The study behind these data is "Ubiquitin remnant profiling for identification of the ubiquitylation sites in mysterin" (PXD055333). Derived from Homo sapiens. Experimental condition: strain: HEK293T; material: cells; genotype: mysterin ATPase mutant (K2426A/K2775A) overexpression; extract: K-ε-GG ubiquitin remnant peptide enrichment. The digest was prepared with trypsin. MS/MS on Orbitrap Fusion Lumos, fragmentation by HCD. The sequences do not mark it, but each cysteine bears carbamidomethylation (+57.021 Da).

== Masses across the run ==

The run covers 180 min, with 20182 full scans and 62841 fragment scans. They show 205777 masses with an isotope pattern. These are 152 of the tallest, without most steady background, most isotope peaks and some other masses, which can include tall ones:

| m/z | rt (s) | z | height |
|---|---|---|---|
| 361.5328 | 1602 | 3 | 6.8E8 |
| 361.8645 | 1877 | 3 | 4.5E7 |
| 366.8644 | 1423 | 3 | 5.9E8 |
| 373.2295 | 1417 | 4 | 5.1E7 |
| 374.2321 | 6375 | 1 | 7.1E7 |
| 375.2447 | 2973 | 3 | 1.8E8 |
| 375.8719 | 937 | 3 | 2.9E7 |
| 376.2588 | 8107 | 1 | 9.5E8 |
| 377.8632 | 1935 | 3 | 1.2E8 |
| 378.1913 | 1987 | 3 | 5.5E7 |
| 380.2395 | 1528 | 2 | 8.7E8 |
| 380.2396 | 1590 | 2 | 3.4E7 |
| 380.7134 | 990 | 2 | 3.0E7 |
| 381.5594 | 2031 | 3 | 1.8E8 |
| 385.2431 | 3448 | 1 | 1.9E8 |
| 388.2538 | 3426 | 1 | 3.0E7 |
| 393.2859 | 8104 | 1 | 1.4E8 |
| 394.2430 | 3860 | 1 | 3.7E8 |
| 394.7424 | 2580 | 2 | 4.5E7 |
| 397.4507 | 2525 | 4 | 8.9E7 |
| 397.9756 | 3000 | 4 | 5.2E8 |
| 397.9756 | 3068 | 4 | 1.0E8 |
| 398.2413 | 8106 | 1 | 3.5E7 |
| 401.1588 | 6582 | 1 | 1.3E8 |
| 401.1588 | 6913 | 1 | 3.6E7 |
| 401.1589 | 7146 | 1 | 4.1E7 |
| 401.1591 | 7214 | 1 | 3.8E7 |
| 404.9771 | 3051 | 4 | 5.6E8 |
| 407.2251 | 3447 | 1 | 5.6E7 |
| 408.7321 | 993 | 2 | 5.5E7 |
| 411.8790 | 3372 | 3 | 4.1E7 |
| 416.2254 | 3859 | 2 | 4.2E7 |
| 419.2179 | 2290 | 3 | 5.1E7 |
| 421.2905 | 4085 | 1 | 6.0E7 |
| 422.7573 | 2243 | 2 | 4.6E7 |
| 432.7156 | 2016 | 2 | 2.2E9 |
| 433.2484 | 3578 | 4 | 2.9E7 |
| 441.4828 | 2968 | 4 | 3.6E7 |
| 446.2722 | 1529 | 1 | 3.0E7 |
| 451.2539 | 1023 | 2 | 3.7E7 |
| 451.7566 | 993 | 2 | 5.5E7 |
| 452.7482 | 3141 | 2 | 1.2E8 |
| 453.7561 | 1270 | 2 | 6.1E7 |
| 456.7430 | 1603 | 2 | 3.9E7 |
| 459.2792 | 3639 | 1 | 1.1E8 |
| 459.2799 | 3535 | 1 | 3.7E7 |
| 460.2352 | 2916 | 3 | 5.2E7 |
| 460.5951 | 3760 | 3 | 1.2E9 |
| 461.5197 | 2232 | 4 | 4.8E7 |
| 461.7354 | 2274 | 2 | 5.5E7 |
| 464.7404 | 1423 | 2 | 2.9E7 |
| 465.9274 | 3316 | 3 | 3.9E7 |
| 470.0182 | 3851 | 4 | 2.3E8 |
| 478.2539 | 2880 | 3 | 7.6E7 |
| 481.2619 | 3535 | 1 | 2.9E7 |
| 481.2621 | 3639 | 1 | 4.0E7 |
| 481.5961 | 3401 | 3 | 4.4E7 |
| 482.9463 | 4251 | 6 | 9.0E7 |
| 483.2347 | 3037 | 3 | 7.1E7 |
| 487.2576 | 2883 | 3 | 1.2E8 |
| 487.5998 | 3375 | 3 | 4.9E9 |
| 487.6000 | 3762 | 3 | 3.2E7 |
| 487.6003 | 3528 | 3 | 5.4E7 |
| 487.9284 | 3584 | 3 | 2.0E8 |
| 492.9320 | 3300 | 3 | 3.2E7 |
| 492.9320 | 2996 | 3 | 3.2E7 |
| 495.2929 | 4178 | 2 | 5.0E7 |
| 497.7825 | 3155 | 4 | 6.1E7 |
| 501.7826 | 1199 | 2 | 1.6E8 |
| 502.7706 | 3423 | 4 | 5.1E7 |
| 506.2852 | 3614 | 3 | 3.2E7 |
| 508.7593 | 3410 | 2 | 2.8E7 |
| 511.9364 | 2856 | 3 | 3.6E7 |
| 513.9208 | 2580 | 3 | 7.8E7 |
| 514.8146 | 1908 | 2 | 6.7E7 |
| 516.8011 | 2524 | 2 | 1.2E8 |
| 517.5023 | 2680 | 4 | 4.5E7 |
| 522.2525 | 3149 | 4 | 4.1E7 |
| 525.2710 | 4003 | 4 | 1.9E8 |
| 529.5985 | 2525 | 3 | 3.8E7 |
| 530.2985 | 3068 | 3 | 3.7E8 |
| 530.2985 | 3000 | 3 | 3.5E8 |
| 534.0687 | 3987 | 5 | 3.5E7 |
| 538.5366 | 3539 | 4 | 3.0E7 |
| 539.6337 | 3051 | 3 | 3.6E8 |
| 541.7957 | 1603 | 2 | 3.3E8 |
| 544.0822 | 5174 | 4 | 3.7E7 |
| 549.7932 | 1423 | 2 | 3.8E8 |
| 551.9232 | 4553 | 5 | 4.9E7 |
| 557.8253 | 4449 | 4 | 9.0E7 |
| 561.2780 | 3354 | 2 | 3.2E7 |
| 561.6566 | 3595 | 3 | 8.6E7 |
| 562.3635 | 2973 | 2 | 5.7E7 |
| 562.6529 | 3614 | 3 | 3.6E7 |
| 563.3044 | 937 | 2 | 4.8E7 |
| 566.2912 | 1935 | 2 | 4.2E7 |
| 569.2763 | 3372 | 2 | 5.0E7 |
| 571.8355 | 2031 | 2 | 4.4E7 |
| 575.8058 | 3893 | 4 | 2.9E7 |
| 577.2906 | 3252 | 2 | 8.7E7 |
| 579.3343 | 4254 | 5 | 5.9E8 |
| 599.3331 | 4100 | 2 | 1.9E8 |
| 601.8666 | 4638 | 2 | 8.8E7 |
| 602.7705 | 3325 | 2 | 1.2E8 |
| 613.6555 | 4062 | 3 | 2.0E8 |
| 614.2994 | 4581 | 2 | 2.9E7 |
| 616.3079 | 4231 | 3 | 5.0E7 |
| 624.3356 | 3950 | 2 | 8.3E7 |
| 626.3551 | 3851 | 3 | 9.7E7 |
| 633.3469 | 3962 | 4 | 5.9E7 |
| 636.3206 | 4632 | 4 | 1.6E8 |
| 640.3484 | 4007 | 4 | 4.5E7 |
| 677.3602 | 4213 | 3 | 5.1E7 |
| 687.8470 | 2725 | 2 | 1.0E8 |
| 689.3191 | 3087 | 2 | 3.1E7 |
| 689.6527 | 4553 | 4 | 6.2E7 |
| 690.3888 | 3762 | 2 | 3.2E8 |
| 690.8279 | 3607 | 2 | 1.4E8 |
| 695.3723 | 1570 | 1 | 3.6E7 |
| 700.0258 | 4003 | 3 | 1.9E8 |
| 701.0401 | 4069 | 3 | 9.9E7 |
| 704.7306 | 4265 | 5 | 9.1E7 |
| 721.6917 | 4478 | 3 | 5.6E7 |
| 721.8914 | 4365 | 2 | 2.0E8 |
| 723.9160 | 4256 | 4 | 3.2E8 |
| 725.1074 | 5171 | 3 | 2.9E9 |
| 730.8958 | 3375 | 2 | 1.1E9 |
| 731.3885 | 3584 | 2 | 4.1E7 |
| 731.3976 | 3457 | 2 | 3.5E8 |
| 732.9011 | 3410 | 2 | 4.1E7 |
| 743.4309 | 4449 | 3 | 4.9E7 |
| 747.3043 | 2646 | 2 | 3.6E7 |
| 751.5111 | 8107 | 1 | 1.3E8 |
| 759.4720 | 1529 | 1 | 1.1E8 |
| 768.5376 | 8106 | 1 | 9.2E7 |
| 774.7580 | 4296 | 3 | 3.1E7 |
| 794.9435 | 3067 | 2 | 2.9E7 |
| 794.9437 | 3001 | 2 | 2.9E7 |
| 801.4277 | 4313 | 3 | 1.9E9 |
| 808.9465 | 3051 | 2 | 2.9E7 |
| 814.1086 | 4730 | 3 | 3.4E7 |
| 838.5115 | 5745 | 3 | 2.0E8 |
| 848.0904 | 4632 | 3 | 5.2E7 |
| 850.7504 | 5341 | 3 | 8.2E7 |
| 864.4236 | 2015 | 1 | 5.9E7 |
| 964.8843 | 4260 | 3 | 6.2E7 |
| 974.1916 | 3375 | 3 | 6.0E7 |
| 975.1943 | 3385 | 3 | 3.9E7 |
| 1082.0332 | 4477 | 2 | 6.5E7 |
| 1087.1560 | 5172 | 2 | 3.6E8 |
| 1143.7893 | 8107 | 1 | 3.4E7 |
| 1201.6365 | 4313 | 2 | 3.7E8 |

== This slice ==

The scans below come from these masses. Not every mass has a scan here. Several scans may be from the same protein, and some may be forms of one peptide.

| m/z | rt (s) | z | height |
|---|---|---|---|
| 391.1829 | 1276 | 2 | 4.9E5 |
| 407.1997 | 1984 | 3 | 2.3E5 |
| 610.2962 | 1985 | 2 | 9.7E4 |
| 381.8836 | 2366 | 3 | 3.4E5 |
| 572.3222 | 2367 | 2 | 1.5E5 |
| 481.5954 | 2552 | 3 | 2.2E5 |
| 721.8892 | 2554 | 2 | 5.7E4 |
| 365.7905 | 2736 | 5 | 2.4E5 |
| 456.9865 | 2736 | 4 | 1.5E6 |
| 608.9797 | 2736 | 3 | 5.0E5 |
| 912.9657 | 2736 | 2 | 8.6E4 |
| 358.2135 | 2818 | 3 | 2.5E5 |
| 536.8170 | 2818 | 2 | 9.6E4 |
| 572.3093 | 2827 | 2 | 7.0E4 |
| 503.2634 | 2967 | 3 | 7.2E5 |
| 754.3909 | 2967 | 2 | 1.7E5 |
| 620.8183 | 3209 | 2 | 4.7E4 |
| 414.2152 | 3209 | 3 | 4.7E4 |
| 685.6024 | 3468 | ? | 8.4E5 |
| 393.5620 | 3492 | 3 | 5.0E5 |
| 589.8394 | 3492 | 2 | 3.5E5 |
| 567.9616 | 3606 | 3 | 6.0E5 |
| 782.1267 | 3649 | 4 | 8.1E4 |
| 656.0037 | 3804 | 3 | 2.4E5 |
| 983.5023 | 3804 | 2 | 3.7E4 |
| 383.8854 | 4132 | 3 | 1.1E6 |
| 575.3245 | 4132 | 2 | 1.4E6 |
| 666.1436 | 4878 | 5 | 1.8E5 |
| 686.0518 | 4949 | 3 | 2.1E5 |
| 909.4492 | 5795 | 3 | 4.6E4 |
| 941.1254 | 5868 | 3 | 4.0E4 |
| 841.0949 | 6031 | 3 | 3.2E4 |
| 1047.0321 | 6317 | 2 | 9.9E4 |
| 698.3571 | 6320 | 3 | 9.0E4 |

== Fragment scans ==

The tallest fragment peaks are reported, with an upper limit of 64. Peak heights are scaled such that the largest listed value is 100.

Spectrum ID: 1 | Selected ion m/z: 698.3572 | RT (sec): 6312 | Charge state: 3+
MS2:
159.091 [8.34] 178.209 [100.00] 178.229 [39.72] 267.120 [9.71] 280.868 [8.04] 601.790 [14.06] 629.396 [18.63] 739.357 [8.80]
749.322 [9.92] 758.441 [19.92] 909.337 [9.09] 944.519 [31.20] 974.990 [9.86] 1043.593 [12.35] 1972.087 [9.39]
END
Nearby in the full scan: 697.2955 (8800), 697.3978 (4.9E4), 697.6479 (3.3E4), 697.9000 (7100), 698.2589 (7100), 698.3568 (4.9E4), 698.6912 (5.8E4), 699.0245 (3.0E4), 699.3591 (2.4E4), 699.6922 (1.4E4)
Annotation:
944.52: y8
758.44: y7
629.40: y6
1043.59: y9
749.32: b7
267.12: a2
159.09: imm(W)
Sequence: YMNSGPVVAMVWEGLNVVK [0.90]

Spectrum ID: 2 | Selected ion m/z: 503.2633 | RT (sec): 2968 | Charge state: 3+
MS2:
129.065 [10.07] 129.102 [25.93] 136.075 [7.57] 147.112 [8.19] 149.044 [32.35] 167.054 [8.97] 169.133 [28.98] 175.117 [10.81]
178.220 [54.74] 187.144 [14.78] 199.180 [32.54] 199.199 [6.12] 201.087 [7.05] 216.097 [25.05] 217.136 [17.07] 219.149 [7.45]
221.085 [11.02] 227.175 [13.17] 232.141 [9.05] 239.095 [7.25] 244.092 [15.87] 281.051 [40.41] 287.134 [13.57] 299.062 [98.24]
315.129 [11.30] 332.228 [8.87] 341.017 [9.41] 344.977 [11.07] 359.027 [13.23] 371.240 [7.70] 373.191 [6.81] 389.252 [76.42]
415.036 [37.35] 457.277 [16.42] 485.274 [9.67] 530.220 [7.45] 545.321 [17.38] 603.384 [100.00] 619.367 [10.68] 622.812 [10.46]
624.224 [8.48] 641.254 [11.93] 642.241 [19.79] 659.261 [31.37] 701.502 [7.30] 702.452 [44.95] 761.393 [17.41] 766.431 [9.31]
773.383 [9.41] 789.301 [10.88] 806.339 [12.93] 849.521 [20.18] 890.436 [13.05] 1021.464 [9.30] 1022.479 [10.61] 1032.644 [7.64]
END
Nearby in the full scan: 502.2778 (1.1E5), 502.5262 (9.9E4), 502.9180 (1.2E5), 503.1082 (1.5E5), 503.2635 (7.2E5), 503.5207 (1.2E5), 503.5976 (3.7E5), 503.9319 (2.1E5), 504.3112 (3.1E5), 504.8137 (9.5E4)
Annotation:
603.38: y4
389.25: y2
702.45: y5
659.26: b6
129.10: y1-H2O
216.10: b2
849.52: y6
642.24: b6-NH3
457.28: internal-TIK(+114.04)
287.13: b3
806.34: b7
641.25: b6-H2O
315.13: internal-NAE
789.30: b7-NH3
147.11: y1
371.24: y2-H2O
530.22: b5
Sequence: TNAENEFVTIK(+114.04)K [0.98]

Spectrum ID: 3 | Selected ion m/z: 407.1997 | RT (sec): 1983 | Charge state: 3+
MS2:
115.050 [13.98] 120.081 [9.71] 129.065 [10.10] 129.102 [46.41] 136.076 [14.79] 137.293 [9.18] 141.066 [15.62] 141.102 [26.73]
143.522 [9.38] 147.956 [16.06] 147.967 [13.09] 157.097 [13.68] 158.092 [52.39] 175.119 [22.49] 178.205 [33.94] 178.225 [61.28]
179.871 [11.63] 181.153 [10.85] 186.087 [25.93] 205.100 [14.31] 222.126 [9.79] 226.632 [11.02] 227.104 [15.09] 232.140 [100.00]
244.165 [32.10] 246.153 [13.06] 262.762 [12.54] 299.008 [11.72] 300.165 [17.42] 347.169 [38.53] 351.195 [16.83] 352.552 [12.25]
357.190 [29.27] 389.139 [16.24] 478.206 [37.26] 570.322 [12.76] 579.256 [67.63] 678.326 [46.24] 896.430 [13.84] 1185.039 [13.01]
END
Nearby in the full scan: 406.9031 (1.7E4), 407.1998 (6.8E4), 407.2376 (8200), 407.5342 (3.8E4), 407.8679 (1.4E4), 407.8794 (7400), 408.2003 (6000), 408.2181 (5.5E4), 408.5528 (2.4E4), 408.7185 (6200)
Annotation:
232.14: y2
579.26: y5
158.09: a2
678.33: y6
347.17: y3
478.21: y4
357.19: internal-GGK(+114.04)
186.09: b2
175.12: y1
300.17: internal-GK(+114.04)
115.05: internal-GG
129.07: internal-AG
Sequence: NAGGK(+114.04)VTMDGR [0.99]

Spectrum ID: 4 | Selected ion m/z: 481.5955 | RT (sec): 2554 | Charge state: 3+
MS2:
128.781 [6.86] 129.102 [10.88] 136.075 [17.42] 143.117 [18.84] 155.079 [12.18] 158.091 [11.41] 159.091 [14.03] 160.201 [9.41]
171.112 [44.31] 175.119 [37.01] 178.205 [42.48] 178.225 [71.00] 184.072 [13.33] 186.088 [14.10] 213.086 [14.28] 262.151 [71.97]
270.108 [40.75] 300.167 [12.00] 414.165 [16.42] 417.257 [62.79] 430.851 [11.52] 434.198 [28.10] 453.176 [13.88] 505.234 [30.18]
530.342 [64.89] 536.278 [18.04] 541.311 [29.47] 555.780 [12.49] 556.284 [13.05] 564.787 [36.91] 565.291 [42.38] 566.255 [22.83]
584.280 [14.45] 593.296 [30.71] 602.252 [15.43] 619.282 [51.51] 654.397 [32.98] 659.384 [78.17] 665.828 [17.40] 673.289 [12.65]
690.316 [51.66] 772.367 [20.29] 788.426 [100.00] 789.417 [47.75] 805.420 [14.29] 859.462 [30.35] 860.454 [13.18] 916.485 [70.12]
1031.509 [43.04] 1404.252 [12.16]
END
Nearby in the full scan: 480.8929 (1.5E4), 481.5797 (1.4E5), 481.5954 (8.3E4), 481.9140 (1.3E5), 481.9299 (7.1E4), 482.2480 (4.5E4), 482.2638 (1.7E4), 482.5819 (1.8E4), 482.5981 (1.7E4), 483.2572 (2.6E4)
Annotation:
262.15: y2
690.32: y7
619.28: y6
175.12: y1
654.40: b5
505.23: y5
541.31: b4
434.20: y4
772.37: y8-NH3
602.25: y6-NH3
673.29: y7-NH3
300.17: b2
158.09: y1-NH3
Sequence: GK(+114.04)QLIVANAGDSR [0.99]

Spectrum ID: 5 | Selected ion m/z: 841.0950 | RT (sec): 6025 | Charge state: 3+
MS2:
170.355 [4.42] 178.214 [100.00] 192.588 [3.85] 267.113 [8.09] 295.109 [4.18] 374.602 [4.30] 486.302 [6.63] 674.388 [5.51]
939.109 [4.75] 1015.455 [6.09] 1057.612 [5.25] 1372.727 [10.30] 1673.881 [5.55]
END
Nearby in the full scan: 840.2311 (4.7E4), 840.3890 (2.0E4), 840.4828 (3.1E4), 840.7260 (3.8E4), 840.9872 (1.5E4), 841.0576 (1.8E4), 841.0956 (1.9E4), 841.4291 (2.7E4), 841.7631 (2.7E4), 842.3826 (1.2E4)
Annotation:
1372.73: y11
267.11: a2
1673.88: y14
674.39: y5
1057.61: y9
295.11: b2
Sequence: YMNSGPVVAMVWEGLNVVK(+114.04)TGR [0.60]

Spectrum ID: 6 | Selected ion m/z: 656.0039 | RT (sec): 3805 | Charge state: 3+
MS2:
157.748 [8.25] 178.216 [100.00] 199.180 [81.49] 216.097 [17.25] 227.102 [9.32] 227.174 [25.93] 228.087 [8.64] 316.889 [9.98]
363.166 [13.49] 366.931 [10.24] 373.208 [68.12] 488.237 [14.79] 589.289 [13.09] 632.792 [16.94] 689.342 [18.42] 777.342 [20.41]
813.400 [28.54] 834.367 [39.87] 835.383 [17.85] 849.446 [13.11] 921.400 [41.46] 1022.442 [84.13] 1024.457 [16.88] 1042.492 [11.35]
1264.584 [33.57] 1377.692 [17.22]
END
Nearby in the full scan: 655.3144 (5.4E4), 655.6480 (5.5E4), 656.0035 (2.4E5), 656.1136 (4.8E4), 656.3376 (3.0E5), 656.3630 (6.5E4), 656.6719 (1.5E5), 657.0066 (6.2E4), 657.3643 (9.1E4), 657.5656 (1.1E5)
Annotation:
1022.44: y10
199.18: a2
373.21: y3
921.40: y9
834.37: y8
1264.58: y11
813.40: y14++
227.17: b2
777.34: y7
689.34: y12++
216.10: internal-NT
1377.69: b12
632.79: y11++
488.24: y4
363.17: internal-NTF
589.29: y5
227.10: internal-PE
Sequence: IINTFLK(+114.04)TSGGMTDPEK [0.99]

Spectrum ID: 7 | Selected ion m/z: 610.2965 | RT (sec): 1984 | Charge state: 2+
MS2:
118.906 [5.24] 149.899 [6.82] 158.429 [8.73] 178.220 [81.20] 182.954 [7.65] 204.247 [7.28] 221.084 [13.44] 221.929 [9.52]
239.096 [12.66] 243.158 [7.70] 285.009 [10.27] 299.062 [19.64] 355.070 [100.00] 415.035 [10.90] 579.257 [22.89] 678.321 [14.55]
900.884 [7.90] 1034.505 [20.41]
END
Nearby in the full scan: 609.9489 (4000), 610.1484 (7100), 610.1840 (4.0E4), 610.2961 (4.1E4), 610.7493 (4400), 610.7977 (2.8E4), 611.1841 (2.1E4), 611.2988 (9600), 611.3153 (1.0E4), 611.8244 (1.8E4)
Annotation:
579.26: y5
1034.51: y9
678.32: y6
Sequence: NAGGK(+114.04)VTMDGR [0.90]

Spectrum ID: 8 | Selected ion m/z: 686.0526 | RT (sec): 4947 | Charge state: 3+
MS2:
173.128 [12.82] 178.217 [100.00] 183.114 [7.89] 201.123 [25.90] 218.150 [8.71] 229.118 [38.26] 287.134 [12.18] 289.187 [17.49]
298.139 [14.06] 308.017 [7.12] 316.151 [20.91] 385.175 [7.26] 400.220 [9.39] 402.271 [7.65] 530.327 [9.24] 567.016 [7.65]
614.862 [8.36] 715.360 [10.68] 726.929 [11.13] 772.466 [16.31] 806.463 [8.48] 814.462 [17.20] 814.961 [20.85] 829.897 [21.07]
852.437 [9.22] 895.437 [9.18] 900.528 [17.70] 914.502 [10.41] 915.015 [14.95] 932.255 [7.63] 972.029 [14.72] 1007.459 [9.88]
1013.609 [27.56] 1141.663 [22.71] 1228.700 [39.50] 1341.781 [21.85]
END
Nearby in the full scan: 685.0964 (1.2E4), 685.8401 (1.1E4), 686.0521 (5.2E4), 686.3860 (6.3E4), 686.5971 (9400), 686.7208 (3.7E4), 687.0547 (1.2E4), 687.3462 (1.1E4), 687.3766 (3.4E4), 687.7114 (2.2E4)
Annotation:
1228.70: y10
229.12: b2
1013.61: y8
201.12: a2
1141.66: y9
1341.78: y11
316.15: b3
814.96: y14++ iso1
900.53: y7
289.19: y3
814.46: y14++
772.47: y6
972.03: y17++
298.14: b3-H2O
287.13: internal-SAQ
715.36: b7
400.22: internal-LSAQ
530.33: y5
218.15: y2
614.86: y10++
402.27: y4
Sequence: IDSLSAQLSQLQK(+114.04)QLAAK [0.99]

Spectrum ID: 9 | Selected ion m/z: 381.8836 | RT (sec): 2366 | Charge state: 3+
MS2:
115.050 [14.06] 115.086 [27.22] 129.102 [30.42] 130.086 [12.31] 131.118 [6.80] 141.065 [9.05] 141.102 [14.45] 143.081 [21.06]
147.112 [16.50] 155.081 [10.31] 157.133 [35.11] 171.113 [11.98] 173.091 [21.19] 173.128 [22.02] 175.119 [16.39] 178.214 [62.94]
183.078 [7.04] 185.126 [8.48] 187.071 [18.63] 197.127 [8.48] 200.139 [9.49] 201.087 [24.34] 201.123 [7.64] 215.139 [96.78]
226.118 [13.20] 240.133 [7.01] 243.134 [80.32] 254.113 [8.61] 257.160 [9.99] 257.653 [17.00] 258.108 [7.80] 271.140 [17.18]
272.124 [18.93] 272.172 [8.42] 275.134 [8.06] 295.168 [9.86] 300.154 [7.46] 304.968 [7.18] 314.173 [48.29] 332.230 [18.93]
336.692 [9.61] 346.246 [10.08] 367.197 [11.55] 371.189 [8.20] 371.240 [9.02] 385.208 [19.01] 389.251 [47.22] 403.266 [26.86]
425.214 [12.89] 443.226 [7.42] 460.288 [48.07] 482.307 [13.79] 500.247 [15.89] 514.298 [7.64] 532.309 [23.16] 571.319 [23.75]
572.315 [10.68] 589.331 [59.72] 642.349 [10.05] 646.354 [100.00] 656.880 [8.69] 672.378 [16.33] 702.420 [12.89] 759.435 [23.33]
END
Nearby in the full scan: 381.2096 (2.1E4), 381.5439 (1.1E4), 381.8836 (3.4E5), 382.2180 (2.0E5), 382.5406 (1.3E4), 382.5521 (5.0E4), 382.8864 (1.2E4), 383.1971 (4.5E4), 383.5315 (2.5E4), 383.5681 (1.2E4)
Annotation:
646.35: y5
215.14: a2
243.13: b2
589.33: y4
314.17: b3
460.29: y3
389.25: y2
129.10: y1-H2O
115.09: internal-AA-CO
201.09: internal-EA
571.32: y4-H2O
759.44: y6
173.09: internal-EA-CO
143.08: internal-AA
385.21: b4
272.12: internal-EAA
187.07: internal-GE
147.11: y1
500.25: internal-GEAK(+114.04)
425.21: internal-EAK(+114.04)-H2O
130.09: y1-NH3
171.11: internal-LG
367.20: b4-H2O
295.17: y4++
371.24: y2-H2O
254.11: internal-EAA-H2O
258.11: internal-GEA
300.15: internal-LGE
443.23: internal-EAK(+114.04)
183.08: internal-EA-H2O
Sequence: LEAALGEAK(+114.04)K [0.99]

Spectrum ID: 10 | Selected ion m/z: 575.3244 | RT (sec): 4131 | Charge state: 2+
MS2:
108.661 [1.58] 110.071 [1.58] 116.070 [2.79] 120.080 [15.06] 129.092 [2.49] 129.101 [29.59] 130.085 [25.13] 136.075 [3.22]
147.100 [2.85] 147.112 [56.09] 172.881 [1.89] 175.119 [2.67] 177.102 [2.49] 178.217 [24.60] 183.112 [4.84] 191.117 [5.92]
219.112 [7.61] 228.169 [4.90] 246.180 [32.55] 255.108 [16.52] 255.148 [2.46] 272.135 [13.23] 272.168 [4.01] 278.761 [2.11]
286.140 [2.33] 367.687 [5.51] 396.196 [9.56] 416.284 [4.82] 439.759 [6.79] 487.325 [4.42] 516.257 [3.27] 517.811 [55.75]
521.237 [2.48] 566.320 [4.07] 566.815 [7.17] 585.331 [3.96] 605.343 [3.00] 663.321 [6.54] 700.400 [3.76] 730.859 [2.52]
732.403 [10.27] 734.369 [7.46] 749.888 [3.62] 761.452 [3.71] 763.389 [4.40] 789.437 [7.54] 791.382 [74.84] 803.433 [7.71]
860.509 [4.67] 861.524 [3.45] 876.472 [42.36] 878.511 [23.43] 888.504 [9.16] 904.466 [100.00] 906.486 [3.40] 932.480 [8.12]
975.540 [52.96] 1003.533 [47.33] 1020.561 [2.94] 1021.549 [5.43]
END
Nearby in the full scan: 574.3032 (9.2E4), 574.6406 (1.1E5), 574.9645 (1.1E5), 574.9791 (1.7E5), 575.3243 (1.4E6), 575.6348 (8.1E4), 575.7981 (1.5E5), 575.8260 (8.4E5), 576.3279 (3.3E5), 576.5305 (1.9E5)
Annotation:
904.47: b8
791.38: b7
147.11: y1
517.81: y9++
975.54: a9
1003.53: b9
876.47: a8
246.18: y2
129.10: y1-H2O
130.09: y1-NH3
878.51: y8
255.11: b2-NH3
120.08: imm(F)
272.14: b2
396.20: b7++
219.11: internal-FA
734.37: b6
566.82: p-NH3++
439.76: y8++
663.32: b5
191.12: internal-FA-CO
367.69: b6++
228.17: y2-H2O
416.28: y4
487.33: y5
763.39: a7
566.32: p-H2O++
516.26: b4
Sequence: DRPFFAGLVK [0.99]

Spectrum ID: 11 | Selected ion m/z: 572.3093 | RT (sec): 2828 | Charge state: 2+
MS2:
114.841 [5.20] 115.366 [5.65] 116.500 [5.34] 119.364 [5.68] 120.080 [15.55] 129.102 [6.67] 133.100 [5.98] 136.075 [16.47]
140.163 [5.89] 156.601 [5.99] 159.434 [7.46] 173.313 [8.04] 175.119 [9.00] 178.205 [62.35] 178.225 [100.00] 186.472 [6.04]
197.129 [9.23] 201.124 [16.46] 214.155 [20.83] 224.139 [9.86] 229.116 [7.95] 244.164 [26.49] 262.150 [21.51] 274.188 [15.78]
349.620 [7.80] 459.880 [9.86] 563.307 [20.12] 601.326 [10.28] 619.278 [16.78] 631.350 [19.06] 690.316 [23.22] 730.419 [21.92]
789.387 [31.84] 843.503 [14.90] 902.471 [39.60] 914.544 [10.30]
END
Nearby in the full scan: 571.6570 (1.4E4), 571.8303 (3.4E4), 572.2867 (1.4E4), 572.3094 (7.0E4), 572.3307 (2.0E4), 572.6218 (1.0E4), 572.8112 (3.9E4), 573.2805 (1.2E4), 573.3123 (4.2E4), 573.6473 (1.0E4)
Against scan 4, this peptide measures about 299.16 Da lighter. Recurring here: scan 4's y1, y2, y6 and y7.
Annotation:
902.47: y9
789.39: y8
690.32: y7
262.15: y2
214.16: a2
563.31: p-H2O++
619.28: y6
224.14: b2-H2O
175.12: y1
Sequence: QLIVANAGDSR [0.99]

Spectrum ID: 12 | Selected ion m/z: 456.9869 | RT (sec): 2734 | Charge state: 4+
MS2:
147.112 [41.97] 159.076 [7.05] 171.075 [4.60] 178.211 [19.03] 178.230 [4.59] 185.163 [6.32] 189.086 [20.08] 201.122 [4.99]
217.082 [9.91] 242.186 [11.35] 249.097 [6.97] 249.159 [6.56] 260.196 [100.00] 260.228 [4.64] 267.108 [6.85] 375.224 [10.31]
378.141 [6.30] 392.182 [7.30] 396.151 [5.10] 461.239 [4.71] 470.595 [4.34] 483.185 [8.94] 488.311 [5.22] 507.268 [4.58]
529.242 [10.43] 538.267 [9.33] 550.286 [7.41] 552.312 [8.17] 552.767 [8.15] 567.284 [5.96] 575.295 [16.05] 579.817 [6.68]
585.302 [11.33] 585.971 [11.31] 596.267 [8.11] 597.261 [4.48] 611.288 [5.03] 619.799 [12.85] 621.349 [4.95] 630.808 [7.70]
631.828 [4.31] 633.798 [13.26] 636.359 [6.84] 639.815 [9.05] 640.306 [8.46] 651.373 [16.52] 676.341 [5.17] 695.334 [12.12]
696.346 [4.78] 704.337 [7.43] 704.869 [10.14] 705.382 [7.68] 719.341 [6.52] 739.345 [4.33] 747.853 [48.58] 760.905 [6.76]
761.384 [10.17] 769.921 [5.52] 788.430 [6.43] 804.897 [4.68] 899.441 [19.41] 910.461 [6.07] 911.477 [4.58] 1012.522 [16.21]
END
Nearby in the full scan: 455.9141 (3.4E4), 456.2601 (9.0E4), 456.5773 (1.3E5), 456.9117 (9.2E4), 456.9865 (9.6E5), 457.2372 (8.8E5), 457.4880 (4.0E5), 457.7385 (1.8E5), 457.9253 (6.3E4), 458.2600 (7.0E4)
Annotation:
260.20: y2
147.11: y1
651.37: y5
242.19: y2-H2O
585.30: y13+++
529.24: internal-HYID
375.22: y3
483.19: internal-SEEH
392.18: internal-YID
159.08: b2
636.36: y9++
760.91: y11-NH3++
579.82: y8++
788.43: y6
378.14: internal-EEH-H2O
488.31: y4
396.15: internal-EEH
621.35: internal-HLK(+114.04)Q
Sequence: ASEEHLK(+114.04)QHYIDLK [0.99]

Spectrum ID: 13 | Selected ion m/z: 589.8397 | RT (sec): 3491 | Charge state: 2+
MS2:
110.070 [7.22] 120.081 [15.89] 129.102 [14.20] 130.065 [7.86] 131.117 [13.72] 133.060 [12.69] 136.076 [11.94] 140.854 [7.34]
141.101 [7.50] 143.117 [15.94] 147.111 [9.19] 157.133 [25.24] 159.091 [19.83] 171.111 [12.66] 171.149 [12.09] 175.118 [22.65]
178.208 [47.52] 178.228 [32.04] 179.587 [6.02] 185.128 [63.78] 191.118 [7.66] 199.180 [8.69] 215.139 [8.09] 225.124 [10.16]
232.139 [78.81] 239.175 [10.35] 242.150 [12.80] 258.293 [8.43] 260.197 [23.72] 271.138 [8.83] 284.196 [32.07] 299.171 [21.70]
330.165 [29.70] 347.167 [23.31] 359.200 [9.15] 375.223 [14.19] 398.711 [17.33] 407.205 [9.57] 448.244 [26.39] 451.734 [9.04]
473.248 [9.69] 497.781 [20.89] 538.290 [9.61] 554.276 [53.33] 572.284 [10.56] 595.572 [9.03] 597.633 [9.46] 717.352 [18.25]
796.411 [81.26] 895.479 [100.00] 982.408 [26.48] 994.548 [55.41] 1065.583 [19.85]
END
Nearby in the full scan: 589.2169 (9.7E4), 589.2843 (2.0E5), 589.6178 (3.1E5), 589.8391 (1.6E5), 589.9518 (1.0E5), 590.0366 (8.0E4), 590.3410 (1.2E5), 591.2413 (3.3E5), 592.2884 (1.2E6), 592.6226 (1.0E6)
Annotation:
895.48: y6
796.41: y5
185.13: b2
994.55: y7
554.28: y4
284.20: b3
448.24: y6++
157.13: a2
175.12: y1
497.78: y7++
1065.58: y8
398.71: y5++
143.12: internal-AV-CO
120.08: imm(F)
171.11: internal-AV
407.21: y3
Sequence: LAVVK(+114.04)FTMR [0.99]

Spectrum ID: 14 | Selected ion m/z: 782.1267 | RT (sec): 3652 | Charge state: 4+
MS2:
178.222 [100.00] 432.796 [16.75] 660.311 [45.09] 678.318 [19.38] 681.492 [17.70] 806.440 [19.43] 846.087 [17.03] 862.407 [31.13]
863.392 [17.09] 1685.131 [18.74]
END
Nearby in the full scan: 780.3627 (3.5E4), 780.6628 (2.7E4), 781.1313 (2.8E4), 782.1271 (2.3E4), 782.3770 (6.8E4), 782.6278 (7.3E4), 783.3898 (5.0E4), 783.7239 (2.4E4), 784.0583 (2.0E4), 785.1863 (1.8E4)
Annotation:
660.31: y6-H2O
862.41: y8
806.44: b8
678.32: y6
Sequence: KPSPDPALTTK(+114.04)STLTSSYNCPSPYADGR [0.50]; alternatively K(+114.04)PSPDPALTTKSTLTSSYNCPSPYADGR [0.10]
The site of the modification is ambiguous.

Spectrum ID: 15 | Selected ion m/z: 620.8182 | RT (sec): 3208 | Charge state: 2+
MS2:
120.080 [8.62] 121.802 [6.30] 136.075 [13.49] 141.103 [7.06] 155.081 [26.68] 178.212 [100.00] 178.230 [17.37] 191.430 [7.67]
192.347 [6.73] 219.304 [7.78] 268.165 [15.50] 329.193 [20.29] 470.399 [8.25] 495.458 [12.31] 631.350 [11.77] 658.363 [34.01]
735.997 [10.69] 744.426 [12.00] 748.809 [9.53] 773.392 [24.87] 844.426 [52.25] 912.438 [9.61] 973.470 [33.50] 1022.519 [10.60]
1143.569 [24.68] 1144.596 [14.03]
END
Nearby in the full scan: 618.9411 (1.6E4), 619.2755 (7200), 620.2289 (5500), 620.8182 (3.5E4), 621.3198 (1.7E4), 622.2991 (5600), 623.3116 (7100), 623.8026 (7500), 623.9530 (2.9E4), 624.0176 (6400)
Annotation:
844.43: y7
658.36: y5
973.47: y8
155.08: b2
773.39: y6
1143.57: y10
329.19: y3
268.17: b3
912.44: b8
Sequence: PGLEADSK(+114.04)PGR [0.99]

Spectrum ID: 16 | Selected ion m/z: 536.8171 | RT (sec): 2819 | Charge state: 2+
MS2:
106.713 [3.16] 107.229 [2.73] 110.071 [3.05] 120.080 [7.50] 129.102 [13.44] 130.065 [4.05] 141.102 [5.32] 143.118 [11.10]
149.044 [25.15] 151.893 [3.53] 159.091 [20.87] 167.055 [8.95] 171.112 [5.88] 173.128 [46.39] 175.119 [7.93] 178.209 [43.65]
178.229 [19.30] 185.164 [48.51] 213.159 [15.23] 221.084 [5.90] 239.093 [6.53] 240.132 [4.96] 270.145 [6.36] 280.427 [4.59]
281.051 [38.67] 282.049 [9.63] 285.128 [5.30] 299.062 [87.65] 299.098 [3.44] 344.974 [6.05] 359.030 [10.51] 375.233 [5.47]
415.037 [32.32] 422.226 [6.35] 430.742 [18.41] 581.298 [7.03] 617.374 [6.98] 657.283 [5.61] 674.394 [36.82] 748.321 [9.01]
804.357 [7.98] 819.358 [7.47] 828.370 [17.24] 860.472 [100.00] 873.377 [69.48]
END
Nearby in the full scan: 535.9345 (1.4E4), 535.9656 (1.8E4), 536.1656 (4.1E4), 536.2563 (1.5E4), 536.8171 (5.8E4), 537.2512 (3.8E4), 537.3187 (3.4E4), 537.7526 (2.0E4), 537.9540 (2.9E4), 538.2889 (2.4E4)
Annotation:
860.47: y6
185.16: a2
674.39: y5
159.09: imm(W)
430.74: y6++
213.16: b2
175.12: y1
617.37: y4
422.23: y6-NH3++
375.23: y3
Sequence: VIWGK(+114.04)VTR [0.99]

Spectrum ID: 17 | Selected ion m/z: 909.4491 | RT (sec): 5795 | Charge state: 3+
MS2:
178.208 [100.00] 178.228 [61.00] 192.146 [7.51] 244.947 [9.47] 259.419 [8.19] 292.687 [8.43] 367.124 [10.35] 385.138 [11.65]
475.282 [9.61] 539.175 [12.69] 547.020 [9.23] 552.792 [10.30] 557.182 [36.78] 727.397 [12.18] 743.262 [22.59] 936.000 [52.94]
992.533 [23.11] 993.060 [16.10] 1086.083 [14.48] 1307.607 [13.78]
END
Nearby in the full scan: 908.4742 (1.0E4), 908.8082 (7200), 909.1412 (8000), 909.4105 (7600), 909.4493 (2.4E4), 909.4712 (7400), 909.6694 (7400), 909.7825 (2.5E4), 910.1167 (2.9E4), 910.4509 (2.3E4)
Annotation:
936.00: y17++
557.18: b6
992.53: y18++
743.26: b7
539.18: b6-H2O
385.14: b4
367.12: b4-H2O
475.28: y4
Sequence: (-17.03)-QGDTGDWIGTFLGHK(+114.04)GAVWGATLNK [0.45]; alternatively (-17.03)-QGDTGDWIGTFLGHKGAVWGATLNK(+114.04) [0.15]
The site of the modification is ambiguous.

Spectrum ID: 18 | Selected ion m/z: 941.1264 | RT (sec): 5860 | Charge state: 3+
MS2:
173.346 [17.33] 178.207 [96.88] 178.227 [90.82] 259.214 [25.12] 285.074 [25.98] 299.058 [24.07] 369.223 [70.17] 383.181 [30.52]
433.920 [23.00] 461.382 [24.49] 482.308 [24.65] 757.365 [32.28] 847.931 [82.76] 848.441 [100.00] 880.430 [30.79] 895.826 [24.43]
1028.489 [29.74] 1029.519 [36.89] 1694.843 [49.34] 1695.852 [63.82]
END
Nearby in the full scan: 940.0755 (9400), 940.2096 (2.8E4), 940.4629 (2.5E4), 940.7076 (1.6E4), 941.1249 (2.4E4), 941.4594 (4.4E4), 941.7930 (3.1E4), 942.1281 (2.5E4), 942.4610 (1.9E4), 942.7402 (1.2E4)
Annotation: -
Sequence: unknown

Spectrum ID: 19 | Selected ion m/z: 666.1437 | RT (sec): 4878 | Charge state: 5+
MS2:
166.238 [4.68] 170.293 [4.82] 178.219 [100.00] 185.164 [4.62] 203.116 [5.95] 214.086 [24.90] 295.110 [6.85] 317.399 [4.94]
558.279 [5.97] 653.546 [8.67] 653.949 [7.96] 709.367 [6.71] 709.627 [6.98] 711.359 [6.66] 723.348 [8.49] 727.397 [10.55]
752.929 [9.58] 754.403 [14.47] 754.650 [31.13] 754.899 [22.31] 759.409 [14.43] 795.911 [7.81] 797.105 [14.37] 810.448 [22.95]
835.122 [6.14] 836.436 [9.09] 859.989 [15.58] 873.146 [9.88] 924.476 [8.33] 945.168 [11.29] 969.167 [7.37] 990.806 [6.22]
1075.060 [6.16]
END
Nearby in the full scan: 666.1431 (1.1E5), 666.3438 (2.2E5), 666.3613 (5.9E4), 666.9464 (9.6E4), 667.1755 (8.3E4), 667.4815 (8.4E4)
Annotation:
810.45: y13++
859.99: y14++
759.41: y18+++
797.11: y19+++
945.17: y23+++
873.15: y21+++
752.93: y12++
295.11: b2
Sequence: FM(+15.99)QASEDLLKEHYVDLK(+114.04)DRPFFAGLVK [0.55]; alternatively FM(+15.99)QASEDLLKEHYVDLKDRPFFAGLVK(+114.04) [0.35]
The site of the modification is ambiguous.

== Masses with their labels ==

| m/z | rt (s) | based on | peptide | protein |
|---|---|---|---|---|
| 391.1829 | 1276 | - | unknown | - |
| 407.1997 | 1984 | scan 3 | NAGGK(+114.04)VTMDGR | PPM1G |
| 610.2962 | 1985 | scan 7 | NAGGK(+114.04)VTMDGR | PPM1G |
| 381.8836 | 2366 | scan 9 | LEAALGEAK(+114.04)K | LMNA |
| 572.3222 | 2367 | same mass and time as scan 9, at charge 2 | LEAALGEAK(+114.04)K | LMNA |
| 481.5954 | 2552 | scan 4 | GK(+114.04)QLIVANAGDSR | PPM1G |
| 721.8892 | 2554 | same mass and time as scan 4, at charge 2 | GK(+114.04)QLIVANAGDSR | PPM1G |
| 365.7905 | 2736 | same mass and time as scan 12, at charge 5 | ASEEHLK(+114.04)QHYIDLK | NME2 (or a close relative) |
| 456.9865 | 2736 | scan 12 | ASEEHLK(+114.04)QHYIDLK | NME2 (or a close relative) |
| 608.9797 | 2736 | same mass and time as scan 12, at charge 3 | ASEEHLK(+114.04)QHYIDLK | NME2 (or a close relative) |
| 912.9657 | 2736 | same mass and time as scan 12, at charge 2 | ASEEHLK(+114.04)QHYIDLK | NME2 (or a close relative) |
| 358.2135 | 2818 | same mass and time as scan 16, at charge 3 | VIWGK(+114.04)VTR | RPL35A |
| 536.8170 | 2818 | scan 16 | VIWGK(+114.04)VTR | RPL35A |
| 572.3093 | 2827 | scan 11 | QLIVANAGDSR | PPM1G |
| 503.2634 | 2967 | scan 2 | TNAENEFVTIK(+114.04)K | KRT1 (or a close relative), a contaminant |
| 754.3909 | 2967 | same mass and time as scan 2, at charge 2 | TNAENEFVTIK(+114.04)K | KRT1 (or a close relative), a contaminant |
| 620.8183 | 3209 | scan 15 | PGLEADSK(+114.04)PGR | DNAAF5 |
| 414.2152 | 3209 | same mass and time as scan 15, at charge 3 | PGLEADSK(+114.04)PGR | DNAAF5 |
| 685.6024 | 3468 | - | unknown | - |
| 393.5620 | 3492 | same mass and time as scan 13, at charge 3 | LAVVK(+114.04)FTMR | TXNL1 |
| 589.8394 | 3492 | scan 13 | LAVVK(+114.04)FTMR | TXNL1 |
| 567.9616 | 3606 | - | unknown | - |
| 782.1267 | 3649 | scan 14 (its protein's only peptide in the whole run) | KPSPDPALTTK(+114.04)STLTSSYNCPSPYADGR (uncertain) | CELSR2, if the peptide is right (rests on one peptide) |
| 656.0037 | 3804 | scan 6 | IINTFLK(+114.04)TSGGMTDPEK | DNAAF5 |
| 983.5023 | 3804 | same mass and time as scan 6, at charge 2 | IINTFLK(+114.04)TSGGMTDPEK | DNAAF5 |
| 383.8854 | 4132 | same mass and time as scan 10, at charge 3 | DRPFFAGLVK | NME2 (or a close relative) |
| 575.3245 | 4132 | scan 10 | DRPFFAGLVK | NME2 (or a close relative) |
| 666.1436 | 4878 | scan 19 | FM(+15.99)QASEDLLKEHYVDLK(+114.04)DRPFFAGLVK (site uncertain) | NME2 (or a close relative) |
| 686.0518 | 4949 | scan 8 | IDSLSAQLSQLQK(+114.04)QLAAK | LMNA |
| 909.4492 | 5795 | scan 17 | (-17.03)-QGDTGDWIGTFLGHK(+114.04)GAVWGATLNK (only a guess) | STRAP, if the peptide is right |
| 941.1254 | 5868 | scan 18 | unknown | - |
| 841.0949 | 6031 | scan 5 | YMNSGPVVAMVWEGLNVVK(+114.04)TGR (uncertain) | NME2 (or a close relative), if the peptide is right |
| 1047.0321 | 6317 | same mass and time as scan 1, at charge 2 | YMNSGPVVAMVWEGLNVVK | NME2 (or a close relative) |
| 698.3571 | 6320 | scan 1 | YMNSGPVVAMVWEGLNVVK | NME2 (or a close relative) |

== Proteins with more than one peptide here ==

- Scans 1, 10, 12 and 19: 4 peptides of Isoform 3 of Nucleoside diphosphate kinase B (NME2, P22392-2). These scans cover residues 40-66, 158-171 and 182-200 of its 267 residues. Each could also come from a close relative. Scan 5 may belong here too.
- Scans 3, 4, 7 and 11: 3 peptides of Protein phosphatase 1G (PPM1G, O15355). These scans cover residues 338-350 and 379-389 of its 546 residues.
- Scans 6 and 15: 2 peptides of Dynein axonemal assembly factor 5 (DNAAF5, Q86Y56). These scans cover residues 36-46 and 724-740 of its 855 residues.
- Scans 8 and 9: 2 peptides of Prelamin-A/C (LMNA, P02545). These scans cover residues 172-181 and 299-316 of its 664 residues.